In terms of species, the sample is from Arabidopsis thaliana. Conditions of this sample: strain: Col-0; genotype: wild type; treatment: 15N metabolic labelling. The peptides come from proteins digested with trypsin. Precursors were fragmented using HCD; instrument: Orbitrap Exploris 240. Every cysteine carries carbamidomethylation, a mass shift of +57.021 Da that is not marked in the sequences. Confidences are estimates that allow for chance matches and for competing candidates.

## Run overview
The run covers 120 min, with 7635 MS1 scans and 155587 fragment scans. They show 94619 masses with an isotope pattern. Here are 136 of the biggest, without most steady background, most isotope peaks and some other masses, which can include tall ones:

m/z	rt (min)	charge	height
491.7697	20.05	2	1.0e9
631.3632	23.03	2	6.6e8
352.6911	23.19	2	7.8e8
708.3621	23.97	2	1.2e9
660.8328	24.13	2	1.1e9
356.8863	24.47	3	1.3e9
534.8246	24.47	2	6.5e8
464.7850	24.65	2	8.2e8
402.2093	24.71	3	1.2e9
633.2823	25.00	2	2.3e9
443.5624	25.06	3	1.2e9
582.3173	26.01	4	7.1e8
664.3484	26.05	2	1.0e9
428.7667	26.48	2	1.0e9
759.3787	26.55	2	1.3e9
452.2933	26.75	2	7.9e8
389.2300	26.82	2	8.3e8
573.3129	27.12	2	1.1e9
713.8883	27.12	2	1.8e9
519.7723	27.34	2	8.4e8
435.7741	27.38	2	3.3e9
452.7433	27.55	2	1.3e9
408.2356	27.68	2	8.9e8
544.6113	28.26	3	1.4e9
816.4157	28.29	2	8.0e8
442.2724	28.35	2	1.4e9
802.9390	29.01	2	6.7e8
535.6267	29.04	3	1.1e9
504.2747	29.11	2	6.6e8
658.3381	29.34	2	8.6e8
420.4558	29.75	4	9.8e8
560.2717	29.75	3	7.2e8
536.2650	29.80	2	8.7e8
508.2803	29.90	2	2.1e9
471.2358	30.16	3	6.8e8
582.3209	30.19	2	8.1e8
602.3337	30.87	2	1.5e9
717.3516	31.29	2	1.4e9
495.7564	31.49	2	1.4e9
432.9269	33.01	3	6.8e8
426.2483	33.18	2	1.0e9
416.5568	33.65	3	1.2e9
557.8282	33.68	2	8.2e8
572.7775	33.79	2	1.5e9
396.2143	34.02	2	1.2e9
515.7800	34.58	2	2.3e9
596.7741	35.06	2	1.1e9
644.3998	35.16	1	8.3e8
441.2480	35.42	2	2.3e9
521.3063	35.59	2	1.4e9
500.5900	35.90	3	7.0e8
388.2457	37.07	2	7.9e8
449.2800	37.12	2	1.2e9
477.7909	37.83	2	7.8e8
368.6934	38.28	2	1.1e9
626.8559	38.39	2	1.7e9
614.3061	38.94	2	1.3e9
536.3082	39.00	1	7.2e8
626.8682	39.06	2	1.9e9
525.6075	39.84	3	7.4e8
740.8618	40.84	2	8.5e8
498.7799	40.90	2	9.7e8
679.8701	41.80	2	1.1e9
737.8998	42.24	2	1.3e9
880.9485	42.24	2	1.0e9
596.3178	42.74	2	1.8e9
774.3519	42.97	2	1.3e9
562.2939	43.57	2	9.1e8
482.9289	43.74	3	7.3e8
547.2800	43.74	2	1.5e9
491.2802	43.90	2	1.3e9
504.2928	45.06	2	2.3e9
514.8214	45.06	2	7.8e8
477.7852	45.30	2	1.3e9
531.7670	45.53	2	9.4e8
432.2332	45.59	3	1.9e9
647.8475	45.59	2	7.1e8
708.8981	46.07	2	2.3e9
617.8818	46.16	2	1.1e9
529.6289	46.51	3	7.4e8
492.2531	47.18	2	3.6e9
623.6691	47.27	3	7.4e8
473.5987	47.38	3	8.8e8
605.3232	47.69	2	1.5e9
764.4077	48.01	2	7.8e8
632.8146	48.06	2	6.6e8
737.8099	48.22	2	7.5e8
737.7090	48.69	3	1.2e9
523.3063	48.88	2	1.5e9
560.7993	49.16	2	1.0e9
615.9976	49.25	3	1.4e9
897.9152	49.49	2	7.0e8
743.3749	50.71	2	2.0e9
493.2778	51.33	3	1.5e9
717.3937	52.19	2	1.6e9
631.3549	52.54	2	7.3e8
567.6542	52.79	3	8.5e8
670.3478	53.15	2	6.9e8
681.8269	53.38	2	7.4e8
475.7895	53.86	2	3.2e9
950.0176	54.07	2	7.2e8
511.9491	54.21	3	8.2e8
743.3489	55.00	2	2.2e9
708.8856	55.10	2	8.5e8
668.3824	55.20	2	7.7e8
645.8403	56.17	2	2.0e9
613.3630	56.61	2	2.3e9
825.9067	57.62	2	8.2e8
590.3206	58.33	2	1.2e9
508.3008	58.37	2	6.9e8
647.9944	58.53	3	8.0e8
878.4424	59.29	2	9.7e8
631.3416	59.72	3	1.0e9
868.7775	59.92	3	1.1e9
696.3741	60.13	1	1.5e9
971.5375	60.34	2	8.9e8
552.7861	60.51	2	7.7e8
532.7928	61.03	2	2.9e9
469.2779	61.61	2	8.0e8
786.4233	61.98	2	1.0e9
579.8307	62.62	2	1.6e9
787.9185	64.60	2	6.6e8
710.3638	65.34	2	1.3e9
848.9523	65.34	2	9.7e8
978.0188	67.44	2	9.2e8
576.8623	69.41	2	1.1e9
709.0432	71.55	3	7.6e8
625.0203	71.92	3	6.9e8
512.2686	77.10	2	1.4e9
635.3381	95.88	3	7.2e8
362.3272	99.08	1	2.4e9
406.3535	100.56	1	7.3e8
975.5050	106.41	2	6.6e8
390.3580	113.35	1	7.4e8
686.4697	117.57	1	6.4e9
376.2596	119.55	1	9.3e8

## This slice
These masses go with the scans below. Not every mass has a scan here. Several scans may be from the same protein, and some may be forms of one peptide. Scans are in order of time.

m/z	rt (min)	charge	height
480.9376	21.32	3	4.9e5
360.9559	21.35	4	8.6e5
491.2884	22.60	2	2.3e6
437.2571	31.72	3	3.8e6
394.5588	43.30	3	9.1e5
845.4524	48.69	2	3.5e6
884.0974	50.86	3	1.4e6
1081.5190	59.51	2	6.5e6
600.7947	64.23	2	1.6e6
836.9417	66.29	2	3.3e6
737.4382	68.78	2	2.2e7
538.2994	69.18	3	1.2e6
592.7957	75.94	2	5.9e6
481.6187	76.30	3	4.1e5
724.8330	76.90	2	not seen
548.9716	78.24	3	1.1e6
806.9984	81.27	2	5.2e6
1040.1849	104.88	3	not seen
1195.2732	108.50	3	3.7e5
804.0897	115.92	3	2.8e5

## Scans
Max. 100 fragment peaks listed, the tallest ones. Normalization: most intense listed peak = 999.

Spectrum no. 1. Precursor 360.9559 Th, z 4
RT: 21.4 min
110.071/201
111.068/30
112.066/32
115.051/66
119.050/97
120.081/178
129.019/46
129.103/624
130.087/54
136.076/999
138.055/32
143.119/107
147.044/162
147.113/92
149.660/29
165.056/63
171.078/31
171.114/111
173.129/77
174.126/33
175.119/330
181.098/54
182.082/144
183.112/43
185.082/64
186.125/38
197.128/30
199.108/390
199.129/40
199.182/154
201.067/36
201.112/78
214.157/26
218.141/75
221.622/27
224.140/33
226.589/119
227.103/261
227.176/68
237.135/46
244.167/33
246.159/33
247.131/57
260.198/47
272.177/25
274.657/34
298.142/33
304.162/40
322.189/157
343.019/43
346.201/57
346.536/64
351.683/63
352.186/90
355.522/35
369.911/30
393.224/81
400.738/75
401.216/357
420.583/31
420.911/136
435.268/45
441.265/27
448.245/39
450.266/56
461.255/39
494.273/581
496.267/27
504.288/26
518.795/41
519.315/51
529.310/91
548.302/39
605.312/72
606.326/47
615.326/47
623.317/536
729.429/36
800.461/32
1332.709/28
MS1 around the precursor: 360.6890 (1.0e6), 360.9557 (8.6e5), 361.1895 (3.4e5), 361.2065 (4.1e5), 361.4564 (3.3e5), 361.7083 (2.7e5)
First choice: YQLHVATVKPER
How sure: 0.99
Other possibilities: none
Protein: Peroxisome biogenesis protein 22 (PEX22, Q9LSX7)
Matched peaks:
immonium H 110.071
immonium Y 136.076
y1 175.119
y3^2 201.112
y2 304.162
y9^3 346.201
y9^3 M+1 346.536
y7^2 400.738
y3 401.216
y8-H2O^2 441.265
b8-NH3^2 448.245
y8^2 450.266
y9^2 518.795
y4 529.310
y6 729.429
y7 800.461

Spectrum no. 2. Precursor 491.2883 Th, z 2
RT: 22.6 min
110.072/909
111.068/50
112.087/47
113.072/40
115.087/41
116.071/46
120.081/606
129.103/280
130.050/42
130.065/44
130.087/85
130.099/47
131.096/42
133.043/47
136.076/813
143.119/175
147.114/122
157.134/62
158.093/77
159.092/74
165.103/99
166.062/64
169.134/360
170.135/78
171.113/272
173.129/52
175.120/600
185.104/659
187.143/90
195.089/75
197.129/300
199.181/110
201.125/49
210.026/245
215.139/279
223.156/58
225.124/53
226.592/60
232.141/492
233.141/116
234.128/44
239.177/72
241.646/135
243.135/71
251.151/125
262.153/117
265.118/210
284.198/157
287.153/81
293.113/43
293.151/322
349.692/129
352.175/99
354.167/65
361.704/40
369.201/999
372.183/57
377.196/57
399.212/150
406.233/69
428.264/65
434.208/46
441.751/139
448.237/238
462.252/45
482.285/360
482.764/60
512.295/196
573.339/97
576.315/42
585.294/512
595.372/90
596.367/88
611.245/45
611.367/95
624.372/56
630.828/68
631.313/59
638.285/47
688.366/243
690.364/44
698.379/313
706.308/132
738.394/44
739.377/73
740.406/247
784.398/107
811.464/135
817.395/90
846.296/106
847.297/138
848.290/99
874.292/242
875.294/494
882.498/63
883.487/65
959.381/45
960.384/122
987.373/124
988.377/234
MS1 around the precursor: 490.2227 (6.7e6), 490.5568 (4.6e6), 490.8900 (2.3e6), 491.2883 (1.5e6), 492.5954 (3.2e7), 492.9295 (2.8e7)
First choice: VAIIHAMAR
How sure: 0.99
Other possibilities: none
Protein: Zeaxanthin epoxidase, chloroplastic (ZEP, Q9FGC7)
Matched peaks:
immonium H 110.072
immonium R-NH3 112.087
a2 143.119
y1-NH3 158.093
b2 171.113
y1 175.120
b3 284.198
y5^2 293.151
y6^2 349.692
y3 377.196
y7^2 406.233
y8^2 441.751
y4 448.237
precursor-H2O^2 482.285
y5 585.294
y6 698.379
y7 811.464
y8 882.498

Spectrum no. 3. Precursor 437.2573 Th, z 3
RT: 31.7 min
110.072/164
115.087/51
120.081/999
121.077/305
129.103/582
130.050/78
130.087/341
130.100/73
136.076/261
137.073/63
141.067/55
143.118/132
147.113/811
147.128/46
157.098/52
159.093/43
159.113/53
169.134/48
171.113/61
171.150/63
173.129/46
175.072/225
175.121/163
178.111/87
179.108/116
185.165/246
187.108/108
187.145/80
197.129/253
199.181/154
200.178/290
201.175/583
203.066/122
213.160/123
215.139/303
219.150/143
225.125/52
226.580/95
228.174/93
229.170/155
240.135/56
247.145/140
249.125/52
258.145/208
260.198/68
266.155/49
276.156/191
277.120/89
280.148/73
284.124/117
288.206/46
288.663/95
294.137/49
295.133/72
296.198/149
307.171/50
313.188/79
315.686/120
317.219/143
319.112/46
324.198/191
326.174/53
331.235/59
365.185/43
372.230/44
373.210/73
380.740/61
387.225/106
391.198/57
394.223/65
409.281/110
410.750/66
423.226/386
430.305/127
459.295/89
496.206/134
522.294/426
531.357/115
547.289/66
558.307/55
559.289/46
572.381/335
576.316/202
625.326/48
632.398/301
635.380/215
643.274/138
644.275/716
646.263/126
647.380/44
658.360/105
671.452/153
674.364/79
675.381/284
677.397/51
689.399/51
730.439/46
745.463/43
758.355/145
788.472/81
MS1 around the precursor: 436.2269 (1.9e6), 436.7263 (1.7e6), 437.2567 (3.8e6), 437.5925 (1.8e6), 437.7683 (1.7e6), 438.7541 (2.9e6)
First choice: KKGFDVLVFEK
How sure: 0.99
Other possibilities: none
Protein: Zeaxanthin epoxidase, chloroplastic (ZEP, Q9FGC7)
Matched peaks:
immonium F 120.081
b2^2 129.103
y1-NH3 130.087
y1 147.113
y2-H2O 258.145
y2 276.156
b5-NH3^2 280.148
b5^2 288.663
y3 423.226
internal VLVF 459.295
y4 522.294
b5-H2O 558.307
b5-NH3 559.289
b5 576.316
y5 635.380
b6-NH3 658.360
b6 675.381
b7 788.472

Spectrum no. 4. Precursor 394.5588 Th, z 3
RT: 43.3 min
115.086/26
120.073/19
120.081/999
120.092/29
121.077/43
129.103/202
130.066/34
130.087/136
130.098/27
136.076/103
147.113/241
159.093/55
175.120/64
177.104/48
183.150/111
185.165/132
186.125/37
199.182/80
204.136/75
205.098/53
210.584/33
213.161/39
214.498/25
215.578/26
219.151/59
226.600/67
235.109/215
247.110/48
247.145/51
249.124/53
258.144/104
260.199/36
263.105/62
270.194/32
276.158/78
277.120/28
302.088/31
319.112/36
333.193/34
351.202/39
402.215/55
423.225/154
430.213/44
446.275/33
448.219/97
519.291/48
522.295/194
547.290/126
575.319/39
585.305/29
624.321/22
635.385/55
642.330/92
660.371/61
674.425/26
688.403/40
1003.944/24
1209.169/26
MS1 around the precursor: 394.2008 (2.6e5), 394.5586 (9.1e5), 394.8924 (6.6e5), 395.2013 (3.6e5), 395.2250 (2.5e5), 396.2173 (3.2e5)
Relative to scan 3, the neutral mass is about 128.10 Da lighter. Shared peaks include scan 3's y1, y2, y3, y4 and y5. Moved by the same mass: scan 3's b5 to 448.219 (b4 here), b6 to 547.290 (b5 here), b7 to 660.371 (b6 here).
First choice: KGFDVLVFEK
How sure: 0.99
Other possibilities: none
Protein: Zeaxanthin epoxidase, chloroplastic (ZEP, Q9FGC7)
Matched peaks:
immonium F 120.081
y1-H2O 129.103
y2-NH3^2 130.066
y1-NH3 130.087
y1 147.113
internal GF-CO 177.104
internal VL-CO 185.165
b2 186.125
internal GF 205.098
internal VL 213.161
internal VF-CO 219.151
internal FD-CO 235.109
internal VF 247.145
internal FE-CO 249.124
y2-H2O 258.144
internal FD 263.105
y2 276.158
internal FE 277.120
b3 333.193
y3 423.225
b4-H2O 430.213
b4 448.219
a5 519.291
y4 522.295
b5 547.290
y5 635.385
b6 660.371

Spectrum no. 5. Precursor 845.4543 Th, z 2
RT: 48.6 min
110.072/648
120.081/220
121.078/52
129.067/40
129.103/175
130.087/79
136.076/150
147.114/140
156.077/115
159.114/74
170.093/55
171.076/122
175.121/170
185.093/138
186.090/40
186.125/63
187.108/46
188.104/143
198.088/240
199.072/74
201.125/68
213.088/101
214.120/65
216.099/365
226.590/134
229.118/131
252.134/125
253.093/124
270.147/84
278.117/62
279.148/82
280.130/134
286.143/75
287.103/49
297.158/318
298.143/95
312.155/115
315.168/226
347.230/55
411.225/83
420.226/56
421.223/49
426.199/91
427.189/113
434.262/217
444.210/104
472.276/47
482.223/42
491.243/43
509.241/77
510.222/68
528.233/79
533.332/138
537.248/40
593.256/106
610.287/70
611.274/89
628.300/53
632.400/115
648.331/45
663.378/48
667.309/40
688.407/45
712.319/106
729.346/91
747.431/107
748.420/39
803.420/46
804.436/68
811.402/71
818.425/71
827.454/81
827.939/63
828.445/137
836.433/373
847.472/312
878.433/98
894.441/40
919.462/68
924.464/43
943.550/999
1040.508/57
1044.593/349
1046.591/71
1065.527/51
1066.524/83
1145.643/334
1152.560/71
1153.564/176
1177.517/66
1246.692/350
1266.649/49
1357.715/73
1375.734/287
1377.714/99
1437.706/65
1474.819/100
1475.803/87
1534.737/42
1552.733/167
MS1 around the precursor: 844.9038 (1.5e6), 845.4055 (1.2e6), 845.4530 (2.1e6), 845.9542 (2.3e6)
First choice: QSVETTTPVDVVSSLK
How sure: 0.99
Other possibilities: none
Protein: Zeaxanthin epoxidase, chloroplastic (ZEP, Q9FGC7)
Matched peaks:
y1-H2O 129.103
y1-NH3 130.087
y1 147.114
internal SV-CO 159.114
internal SV 187.108
a2 188.104
b2-H2O 198.088
b2-NH3 199.072
internal SL 201.125
b2 216.099
internal VE 229.118
b3-H2O 297.158
b3-NH3 298.143
internal PVD 312.155
b3 315.168
y3 347.230
internal PVDV 411.225
b4-H2O 426.199
y4 434.262
b4 444.210
y9^2 472.276
b5-NH3 528.233
y5 533.332
b6-H2O 628.300
y6 632.400
b7-H2O 729.346
y7 747.431
y9 943.550
y10 1044.593
y11 1145.643
y12 1246.692
y13-H2O 1357.715
y13 1375.734

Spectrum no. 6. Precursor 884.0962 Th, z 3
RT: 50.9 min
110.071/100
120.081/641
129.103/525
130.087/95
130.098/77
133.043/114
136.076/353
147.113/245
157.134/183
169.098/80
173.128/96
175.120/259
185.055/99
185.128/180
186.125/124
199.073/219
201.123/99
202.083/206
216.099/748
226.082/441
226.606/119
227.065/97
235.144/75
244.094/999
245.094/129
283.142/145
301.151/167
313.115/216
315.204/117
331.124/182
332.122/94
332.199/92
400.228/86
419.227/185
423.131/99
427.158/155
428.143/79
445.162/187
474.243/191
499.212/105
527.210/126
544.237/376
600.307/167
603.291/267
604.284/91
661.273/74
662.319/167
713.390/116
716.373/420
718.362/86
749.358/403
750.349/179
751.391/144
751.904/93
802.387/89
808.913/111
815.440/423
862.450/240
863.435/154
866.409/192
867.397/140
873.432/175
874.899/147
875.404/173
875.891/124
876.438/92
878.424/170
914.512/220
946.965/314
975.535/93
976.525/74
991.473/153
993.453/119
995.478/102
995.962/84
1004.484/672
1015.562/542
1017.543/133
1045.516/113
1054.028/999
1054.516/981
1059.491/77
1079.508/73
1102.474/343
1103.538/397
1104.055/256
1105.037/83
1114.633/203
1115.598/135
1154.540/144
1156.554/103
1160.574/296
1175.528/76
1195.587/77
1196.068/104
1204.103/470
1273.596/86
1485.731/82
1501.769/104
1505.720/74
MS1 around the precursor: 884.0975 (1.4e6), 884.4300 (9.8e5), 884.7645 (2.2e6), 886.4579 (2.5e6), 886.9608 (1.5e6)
First choice: NESNVVDFEDSGDKVTVVLENGQR
How sure: 0.99
Other possibilities: none
Protein: Zeaxanthin epoxidase, chloroplastic (ZEP, Q9FGC7)
Matched peaks:
immonium F 120.081
internal VT-CO 173.128
y1 175.120
internal VT 201.123
internal SN 202.083
a2 216.099
b2-H2O 226.082
b2-NH3 227.065
b2 244.094
internal SNV-H2O 283.142
internal SNV 301.151
b3-H2O 313.115
b3 331.124
b4-H2O 427.158
b4-NH3 428.143
b4 445.162
y4 474.243
b5-NH3 527.210
b5 544.237
y5 603.291
y6 716.373
y14^2 751.391
y15^2 808.913
y7 815.440
y16^2 873.432
precursor-NH3^3 878.424
y8 914.512
y17^2 946.965
y18-H2O^2 995.478
y18-NH3^2 995.962
y18^2 1004.484
y9 1015.562
y19-NH3^2 1045.516
y19^2 1054.028
y20^2 1103.538
y10 1114.633
y21^2 1160.574
y22-NH3^2 1195.587
y22^2 1204.103
y14 1501.769

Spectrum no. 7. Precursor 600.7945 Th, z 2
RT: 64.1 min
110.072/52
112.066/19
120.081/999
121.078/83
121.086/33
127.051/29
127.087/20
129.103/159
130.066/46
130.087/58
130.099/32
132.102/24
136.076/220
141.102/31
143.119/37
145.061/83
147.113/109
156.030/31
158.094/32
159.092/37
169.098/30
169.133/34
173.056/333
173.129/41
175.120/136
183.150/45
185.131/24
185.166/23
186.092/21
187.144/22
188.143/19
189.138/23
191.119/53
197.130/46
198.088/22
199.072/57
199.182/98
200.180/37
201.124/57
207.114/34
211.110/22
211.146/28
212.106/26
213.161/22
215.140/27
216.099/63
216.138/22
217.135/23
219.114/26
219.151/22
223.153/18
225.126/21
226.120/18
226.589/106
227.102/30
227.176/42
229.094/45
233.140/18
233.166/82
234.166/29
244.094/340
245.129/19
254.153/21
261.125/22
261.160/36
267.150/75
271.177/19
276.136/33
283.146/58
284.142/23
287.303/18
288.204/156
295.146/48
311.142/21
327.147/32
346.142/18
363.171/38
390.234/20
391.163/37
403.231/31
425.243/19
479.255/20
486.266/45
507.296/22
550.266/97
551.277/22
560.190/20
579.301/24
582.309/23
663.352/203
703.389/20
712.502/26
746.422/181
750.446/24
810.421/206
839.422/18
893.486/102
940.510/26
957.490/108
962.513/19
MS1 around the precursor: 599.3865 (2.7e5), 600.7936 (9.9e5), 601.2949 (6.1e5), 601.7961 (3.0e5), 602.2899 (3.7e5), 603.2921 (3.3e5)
First choice: DGAFFLM[+15.9949]DLR
How sure: 0.99
Other possibilities: none
Protein: Zeaxanthin epoxidase, chloroplastic (ZEP, Q9FGC7)
Matched peaks:
immonium F 120.081
immonium F M+1 121.086
a2 145.061
y1-NH3 158.094
b2 173.056
y1 175.120
internal AF-CO 191.119
a3 216.099
internal AF 219.114
internal FL-CO 233.166
b3 244.094
internal FL 261.160
internal FF-CO 267.150
y2-NH3 271.177
internal GAF 276.136
y2 288.204
internal FF 295.146
a4 363.171
b4 391.163
y3 403.231
y4-CH4SO 486.266
y4 550.266
y5 663.352
y6-CH4SO 746.422
y6 810.421
y7-CH4SO 893.486
y7 957.490

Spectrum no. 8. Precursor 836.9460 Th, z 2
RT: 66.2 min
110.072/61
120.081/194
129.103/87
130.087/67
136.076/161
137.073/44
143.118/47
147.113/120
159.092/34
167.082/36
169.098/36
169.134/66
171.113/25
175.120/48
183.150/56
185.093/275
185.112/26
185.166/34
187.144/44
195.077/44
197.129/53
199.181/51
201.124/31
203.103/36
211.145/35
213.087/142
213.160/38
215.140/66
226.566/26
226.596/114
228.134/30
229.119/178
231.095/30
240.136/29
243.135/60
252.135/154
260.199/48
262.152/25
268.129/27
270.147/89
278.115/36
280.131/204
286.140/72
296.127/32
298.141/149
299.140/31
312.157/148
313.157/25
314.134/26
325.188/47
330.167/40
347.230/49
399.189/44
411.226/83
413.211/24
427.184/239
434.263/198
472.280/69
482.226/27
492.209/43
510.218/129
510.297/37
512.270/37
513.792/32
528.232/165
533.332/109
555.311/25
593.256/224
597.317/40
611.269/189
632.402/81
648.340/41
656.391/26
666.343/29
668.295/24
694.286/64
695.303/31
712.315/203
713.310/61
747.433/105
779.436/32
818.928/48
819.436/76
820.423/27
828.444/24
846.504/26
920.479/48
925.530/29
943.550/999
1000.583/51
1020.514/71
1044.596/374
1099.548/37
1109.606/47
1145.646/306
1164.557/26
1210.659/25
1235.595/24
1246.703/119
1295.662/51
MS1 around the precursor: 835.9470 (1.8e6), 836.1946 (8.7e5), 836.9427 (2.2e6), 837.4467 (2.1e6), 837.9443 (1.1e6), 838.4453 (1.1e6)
Against scan 5, this peptide measures about 17.02 Da lighter. Recurring here: that scan's y5, y6, y7, y9, y9^2, y10, y11 and y12. Moved by the same mass: that scan's b4 to 427.184.
First choice: [-17.0265]-QSVETTTPVDVVSSLK
How sure: 0.99
Other possibilities: none
Protein: Zeaxanthin epoxidase, chloroplastic (ZEP, Q9FGC7)
Matched peaks:
y1-H2O 129.103
y1-NH3 130.087
y1 147.113
internal PV-CO 169.134
internal TT-H2O 185.093
internal PV 197.129
internal SL 201.124
internal TT 203.103
internal VE 229.119
y2 260.199
a3 270.147
b3-H2O 280.131
b3 298.141
internal PVD 312.157
internal VET 330.167
y3 347.230
a4 399.189
internal PVDV 411.226
b4 427.184
y4 434.263
y9^2 472.280
b5-H2O 510.218
internal PVDVV 510.297
y10-H2O^2 513.792
b5 528.232
y5 533.332
b6-H2O 611.269
y6 632.402
b7-H2O 712.315
b7-NH3 713.310
y7 747.433
y8 846.504
y9-H2O 925.530
y9 943.550
y10 1044.596
y11 1145.646
y12 1246.703

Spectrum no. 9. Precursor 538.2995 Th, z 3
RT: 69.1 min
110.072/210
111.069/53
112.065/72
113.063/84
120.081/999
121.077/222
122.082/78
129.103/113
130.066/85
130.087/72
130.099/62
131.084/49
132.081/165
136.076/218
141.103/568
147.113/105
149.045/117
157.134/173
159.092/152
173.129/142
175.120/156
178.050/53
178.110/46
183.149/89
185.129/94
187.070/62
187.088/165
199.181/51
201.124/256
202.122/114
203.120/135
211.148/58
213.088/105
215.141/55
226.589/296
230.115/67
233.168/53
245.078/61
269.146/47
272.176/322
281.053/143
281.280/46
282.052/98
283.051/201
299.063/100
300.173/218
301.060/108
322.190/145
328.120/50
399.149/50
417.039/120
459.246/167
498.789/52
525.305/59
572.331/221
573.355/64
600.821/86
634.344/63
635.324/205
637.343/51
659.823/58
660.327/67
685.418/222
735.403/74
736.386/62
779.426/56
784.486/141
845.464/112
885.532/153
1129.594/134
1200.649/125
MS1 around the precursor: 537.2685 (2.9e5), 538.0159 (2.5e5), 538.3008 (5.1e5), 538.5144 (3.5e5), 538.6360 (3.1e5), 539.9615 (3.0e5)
First choice: LWLADETVLLHFR
How sure: 0.99
Other possibilities: none
Protein: Sister chromatid cohesion protein PDS5 homolog A (PDS5A, B6EUB3)
Matched peaks:
immonium H 110.072
immonium F 120.081
immonium W 159.092
y1 175.120
a2 272.176
b2 300.173
y2 322.190
y3 459.246
y8-H2O^2 498.789
y4 572.331
y10^2 600.821
b11-H2O^2 637.343
y5 685.418
y6 784.486
y7 885.532
y9 1129.594
y10 1200.649

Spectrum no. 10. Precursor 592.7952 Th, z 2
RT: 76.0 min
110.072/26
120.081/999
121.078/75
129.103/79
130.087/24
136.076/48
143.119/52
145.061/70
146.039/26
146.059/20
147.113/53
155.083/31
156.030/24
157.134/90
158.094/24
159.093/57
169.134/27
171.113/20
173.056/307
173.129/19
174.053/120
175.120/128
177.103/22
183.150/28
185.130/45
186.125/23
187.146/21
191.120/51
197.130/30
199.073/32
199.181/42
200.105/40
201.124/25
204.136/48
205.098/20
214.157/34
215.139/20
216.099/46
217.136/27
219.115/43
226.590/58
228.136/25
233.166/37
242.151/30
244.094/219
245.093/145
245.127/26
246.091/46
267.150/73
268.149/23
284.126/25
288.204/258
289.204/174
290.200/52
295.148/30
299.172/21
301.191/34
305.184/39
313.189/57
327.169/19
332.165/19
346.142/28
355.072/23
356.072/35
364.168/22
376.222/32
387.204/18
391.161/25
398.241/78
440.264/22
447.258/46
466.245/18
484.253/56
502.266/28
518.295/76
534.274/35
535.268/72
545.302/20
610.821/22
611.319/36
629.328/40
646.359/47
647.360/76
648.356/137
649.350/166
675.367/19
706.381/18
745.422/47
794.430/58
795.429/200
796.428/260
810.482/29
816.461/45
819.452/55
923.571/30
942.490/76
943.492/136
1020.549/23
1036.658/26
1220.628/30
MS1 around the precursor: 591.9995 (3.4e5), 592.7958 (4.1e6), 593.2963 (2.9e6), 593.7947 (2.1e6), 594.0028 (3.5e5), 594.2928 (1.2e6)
Compared with scan 7, this peptide measures about 16.00 Da lighter. Shared peaks include scan 7's b2, b3, b4, y1 and y2. Shifted by that mass: scan 7's y4 to 534.274, y5 to 647.360, y6 to 794.430.
First choice: DGAFFLMDLR
How sure: 0.99
Other possibilities: none
Protein: Zeaxanthin epoxidase, chloroplastic (ZEP, Q9FGC7)
Matched peaks:
immonium F 120.081
a2 145.061
y1-NH3 158.094
b2 173.056
y1 175.120
a3 216.099
b3 244.094
y2 288.204
b4 391.161
y4 534.274
y5 647.360
y6 794.430

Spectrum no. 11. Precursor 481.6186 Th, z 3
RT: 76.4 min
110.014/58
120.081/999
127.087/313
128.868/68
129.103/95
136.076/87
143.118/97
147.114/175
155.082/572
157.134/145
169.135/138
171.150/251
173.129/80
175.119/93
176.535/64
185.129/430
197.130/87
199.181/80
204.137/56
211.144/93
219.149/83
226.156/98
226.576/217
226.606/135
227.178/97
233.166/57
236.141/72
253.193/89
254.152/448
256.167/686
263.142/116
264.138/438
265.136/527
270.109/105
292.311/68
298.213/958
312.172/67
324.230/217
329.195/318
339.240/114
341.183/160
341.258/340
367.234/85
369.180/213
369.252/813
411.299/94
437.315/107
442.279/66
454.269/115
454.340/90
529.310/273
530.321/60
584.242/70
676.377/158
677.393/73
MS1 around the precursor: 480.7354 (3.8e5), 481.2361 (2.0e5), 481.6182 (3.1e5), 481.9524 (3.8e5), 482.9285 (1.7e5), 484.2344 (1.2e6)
First choice: VVGLVGELFSLPGR
How sure: 0.99
Other possibilities: none
Protein: Sister chromatid cohesion protein PDS5 homolog A (PDS5A, B6EUB3)
Matched peaks:
immonium F 120.081
a2 171.150
y1 175.119
b3 256.167
y3-NH3 312.172
y3 329.195
a4 341.258
b4 369.252
y4 442.279
y5 529.310
y6 676.377

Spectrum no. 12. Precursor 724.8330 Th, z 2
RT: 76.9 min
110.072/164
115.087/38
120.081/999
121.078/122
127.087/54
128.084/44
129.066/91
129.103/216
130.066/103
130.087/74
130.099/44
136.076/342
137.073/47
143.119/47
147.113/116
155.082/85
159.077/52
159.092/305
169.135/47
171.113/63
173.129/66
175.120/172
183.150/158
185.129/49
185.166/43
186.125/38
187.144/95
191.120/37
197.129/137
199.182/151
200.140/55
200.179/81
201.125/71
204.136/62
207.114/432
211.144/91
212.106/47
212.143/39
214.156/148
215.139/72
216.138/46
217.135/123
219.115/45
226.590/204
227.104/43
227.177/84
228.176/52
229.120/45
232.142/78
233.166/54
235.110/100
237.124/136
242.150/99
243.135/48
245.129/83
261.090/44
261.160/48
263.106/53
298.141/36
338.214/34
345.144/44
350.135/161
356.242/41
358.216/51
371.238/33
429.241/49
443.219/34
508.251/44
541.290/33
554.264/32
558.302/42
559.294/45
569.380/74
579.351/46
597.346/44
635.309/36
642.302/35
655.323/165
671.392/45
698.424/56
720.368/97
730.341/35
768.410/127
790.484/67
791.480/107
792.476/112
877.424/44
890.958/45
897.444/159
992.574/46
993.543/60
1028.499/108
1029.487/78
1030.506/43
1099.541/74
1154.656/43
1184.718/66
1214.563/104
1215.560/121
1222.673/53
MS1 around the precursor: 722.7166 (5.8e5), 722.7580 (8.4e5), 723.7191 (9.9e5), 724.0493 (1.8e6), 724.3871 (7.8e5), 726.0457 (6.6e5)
First choice: SFDAMEIFFEGR
How sure: 0.99
Other possibilities: none
Protein: mitogen-activated protein kinase kinase kinase (AT9943_LOCUS8293, A0A7G2ECS2)
Matched peaks:
immonium F 120.081
y1 175.120
a2 207.114
y2 232.142
b2 235.110
b3 350.135
y4 508.251
y5 655.323
y6 768.410
y7 897.444
y8 1028.499
y9 1099.541
y10 1214.563
y10 M+1 1215.560

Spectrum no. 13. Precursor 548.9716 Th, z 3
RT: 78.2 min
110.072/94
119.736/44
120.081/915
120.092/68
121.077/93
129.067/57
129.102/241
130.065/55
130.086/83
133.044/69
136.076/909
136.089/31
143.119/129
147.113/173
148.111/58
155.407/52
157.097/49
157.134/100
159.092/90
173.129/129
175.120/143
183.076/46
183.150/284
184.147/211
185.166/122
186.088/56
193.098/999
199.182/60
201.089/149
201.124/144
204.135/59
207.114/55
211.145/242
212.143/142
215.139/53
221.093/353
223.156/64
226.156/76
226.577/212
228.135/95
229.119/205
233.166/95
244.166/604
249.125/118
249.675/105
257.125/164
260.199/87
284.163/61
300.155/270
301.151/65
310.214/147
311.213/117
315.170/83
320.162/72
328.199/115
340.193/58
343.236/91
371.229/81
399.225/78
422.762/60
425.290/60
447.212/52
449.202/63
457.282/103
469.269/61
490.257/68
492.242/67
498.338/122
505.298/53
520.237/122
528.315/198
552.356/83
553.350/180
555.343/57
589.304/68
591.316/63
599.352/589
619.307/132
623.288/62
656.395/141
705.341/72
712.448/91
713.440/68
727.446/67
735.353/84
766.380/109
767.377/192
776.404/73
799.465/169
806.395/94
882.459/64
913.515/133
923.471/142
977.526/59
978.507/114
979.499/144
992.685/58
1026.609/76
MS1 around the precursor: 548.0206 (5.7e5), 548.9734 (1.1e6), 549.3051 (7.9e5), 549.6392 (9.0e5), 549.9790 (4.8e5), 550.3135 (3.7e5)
First choice: GYVEAVLNSLAANVPK
How sure: 0.99
Other possibilities: none
Protein: Dynamin-2A (DRP2A, Q9SE83) (or a close relative)
Matched peaks:
y1-H2O 129.102
y1-NH3 130.086
immonium Y 136.076
y1 147.113
a2 193.098
b2 221.093
y2-H2O 226.156
y2 244.166
internal AAN 257.125
internal VEA 300.155
b3 320.162
y3 343.236
internal VEAV 399.225
b4 449.202
y4 457.282
b5 520.237
y5 528.315
a6 591.316
y6 599.352
b6 619.307
y8 799.465
y9 913.515
y10 1026.609

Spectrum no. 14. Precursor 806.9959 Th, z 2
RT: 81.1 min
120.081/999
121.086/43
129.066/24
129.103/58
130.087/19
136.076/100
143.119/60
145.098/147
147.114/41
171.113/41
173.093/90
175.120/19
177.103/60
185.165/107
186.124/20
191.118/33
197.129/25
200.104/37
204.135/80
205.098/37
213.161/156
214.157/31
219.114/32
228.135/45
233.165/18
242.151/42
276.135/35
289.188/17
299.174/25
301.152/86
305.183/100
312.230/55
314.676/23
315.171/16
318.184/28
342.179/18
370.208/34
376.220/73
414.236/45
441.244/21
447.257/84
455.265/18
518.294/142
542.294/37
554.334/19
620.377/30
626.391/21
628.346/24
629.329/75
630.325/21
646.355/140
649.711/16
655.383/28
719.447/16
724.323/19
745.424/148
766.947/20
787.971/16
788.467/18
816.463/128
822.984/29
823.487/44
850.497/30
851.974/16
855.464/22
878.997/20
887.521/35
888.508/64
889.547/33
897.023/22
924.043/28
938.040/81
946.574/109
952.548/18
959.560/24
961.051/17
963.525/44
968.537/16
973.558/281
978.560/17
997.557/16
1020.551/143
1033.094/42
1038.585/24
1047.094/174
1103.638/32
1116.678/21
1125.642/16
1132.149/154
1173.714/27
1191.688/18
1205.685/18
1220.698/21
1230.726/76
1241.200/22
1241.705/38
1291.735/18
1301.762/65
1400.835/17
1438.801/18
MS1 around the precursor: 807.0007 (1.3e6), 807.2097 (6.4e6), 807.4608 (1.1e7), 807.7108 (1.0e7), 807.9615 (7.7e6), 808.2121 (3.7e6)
First choice: VLVAGGGIGGLVFALAAK
How sure: 0.99
Other possibilities: none
Protein: Zeaxanthin epoxidase, chloroplastic (ZEP, Q9FGC7)
Matched peaks:
immonium F 120.081
immonium F M+1 121.086
y1-H2O 129.103
y1-NH3 130.087
y1 147.114
a2 185.165
b2 213.161
internal VAG 228.135
y3 289.188
b3 312.230
internal VFA 318.184
b7 554.334
y6 620.377
y7 719.447
y9 889.547
y10 946.574
y12 1116.678
y13 1173.714
y14 1230.726
y15 1301.762
y16 1400.835
Another precursor seems to contribute: TAQLQLAEIKHARLAMVAFLGFAVQAAATGK (4+), giving b2 173.093, y2 204.135, b3 301.152, y3 305.183, y4 376.220, b4 414.236, y5 447.257, y6 518.294, b5 542.294, y7 646.355, b6 655.383, y8 745.424, y9 816.463, b8 855.464, y10 963.525, y11 1020.551

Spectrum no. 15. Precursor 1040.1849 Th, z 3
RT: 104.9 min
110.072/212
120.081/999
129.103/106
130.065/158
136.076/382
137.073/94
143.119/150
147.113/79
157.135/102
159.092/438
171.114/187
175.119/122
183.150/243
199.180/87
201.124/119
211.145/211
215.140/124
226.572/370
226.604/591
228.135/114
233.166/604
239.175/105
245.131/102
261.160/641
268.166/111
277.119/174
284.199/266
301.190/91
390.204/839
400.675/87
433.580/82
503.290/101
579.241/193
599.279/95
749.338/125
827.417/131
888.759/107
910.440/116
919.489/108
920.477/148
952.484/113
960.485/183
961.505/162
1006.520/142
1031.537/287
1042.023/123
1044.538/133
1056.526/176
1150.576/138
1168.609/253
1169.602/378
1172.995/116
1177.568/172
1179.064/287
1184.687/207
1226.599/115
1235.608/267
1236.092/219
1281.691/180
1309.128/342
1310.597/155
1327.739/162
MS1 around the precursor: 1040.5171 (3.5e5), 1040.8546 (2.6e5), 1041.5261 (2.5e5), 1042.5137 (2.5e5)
First choice: LFEIFDGWCDNVLDLLHATEEEAILR
How sure: 0.90
Other possibilities: none
Protein: Zeaxanthin epoxidase, chloroplastic (ZEP, Q9FGC7)
Matched peaks:
immonium H 110.072
immonium F 120.081
immonium W 159.092
y1 175.119
a2 233.166
b2 261.160
internal FE 277.119
y5^2 301.190
b3 390.204
b4 503.290
y8 960.485
y9 1031.537
y10-H2O 1150.576
y10 1168.609
y20^2 1177.568
y21-NH3^2 1226.599
y11 1281.691

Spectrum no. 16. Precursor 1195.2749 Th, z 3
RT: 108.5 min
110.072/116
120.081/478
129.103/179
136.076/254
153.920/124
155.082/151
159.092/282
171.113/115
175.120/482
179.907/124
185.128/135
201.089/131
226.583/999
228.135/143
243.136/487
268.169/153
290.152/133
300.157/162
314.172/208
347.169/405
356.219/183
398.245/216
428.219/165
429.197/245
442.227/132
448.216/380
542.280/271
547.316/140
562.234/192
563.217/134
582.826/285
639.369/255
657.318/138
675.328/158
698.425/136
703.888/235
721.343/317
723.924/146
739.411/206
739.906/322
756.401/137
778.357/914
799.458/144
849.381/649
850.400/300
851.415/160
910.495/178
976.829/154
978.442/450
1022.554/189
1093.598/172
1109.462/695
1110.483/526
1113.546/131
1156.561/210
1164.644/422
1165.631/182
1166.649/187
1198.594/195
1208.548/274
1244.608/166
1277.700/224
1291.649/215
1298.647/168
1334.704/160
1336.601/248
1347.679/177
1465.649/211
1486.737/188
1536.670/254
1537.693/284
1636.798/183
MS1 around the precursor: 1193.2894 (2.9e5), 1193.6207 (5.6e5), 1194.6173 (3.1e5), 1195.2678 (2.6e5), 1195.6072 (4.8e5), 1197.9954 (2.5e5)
First choice: GPIQIQSNALAALEAIDIEVAEQVMEAGCITGDR as its M+1 isotope
How sure: 0.99
Other possibilities: none
Protein: Zeaxanthin epoxidase, chloroplastic (ZEP, Q9FGC7)
Matched peaks:
b2 155.082
y1 175.120
b3 268.169
internal AID 300.157
internal ALE 314.172
y3 347.169
internal EAID 429.197
y4 448.216
y6 721.343
y7 778.357
y8 849.381
y9 978.442
b10 1022.554
b11 1093.598
y10 1109.462
b12 1164.644
y11 1208.548
b13 1277.700
y12 1336.601
y13 1465.649
y14 1536.670

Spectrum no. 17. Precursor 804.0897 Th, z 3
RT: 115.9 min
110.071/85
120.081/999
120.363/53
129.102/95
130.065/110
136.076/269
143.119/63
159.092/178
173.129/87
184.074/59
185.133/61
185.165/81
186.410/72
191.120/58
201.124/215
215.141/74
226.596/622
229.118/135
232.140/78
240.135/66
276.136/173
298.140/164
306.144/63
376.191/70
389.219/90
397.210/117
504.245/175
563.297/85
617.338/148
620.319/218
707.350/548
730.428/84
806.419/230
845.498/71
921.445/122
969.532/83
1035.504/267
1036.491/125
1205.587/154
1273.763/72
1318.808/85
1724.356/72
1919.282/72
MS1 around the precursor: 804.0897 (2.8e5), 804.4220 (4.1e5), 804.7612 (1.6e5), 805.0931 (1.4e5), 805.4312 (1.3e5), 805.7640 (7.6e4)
First choice: DIFQLIVSAFAGLNDVSGPSFGR
How sure: 0.99
Other possibilities: none
Protein: Sister chromatid cohesion protein PDS5 homolog A (PDS5A, B6EUB3)
Matched peaks:
immonium F 120.081
a2 201.124
b2 229.118
y2 232.140
internal FQ 276.136
internal SAF 306.144
b3 376.191
internal IFQ 389.219
b4 504.245
y5 563.297
b5 617.338
y6 620.319
y7 707.350
y8 806.419
y9 921.445
b9-H2O 969.532
y10 1035.504
y12 1205.587

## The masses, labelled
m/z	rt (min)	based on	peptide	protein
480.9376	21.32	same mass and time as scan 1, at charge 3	YQLHVATVKPER	PEX22
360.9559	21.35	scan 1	YQLHVATVKPER	PEX22
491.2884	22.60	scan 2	VAIIHAMAR	ZEP
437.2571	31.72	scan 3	KKGFDVLVFEK	ZEP
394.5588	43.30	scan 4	KGFDVLVFEK	ZEP
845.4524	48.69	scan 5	QSVETTTPVDVVSSLK	ZEP
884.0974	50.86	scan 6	NESNVVDFEDSGDKVTVVLENGQR	ZEP
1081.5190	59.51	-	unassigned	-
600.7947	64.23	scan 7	DGAFFLM[+15.9949]DLR	ZEP
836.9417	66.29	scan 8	[-17.0265]-QSVETTTPVDVVSSLK	ZEP
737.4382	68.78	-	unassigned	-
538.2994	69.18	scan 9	LWLADETVLLHFR	PDS5A
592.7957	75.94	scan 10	DGAFFLMDLR	ZEP
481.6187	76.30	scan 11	VVGLVGELFSLPGR	PDS5A
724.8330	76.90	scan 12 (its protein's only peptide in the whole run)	SFDAMEIFFEGR	mitogen-activated protein kinase kinase kinase (A0A7G2ECS2) (rests on one peptide)
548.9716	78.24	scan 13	GYVEAVLNSLAANVPK	DRP2A (or a close relative)
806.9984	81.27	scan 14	VLVAGGGIGGLVFALAAK	ZEP
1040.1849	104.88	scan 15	LFEIFDGWCDNVLDLLHATEEEAILR	ZEP
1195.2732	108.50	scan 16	GPIQIQSNALAALEAIDIEVAEQVMEAGCITGDR as its M+1 isotope	ZEP
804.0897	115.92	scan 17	DIFQLIVSAFAGLNDVSGPSFGR	PDS5A

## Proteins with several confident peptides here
- Scans 2, 3, 4, 5, 6, 7, 8, 10, 14, 15 and 16: 9 peptides of Zeaxanthin epoxidase, chloroplastic (ZEP, Q9FGC7). These scans cover residues 83-111, 124-157, 210-233, 326-351, 406-421, 431-439 and 591-600 of its 667 residues.
- Scans 9, 11 and 17: 3 peptides of Sister chromatid cohesion protein PDS5 homolog A (PDS5A, B6EUB3). These scans cover residues 100-122, 285-298 and 1102-1114 of its 1605 residues.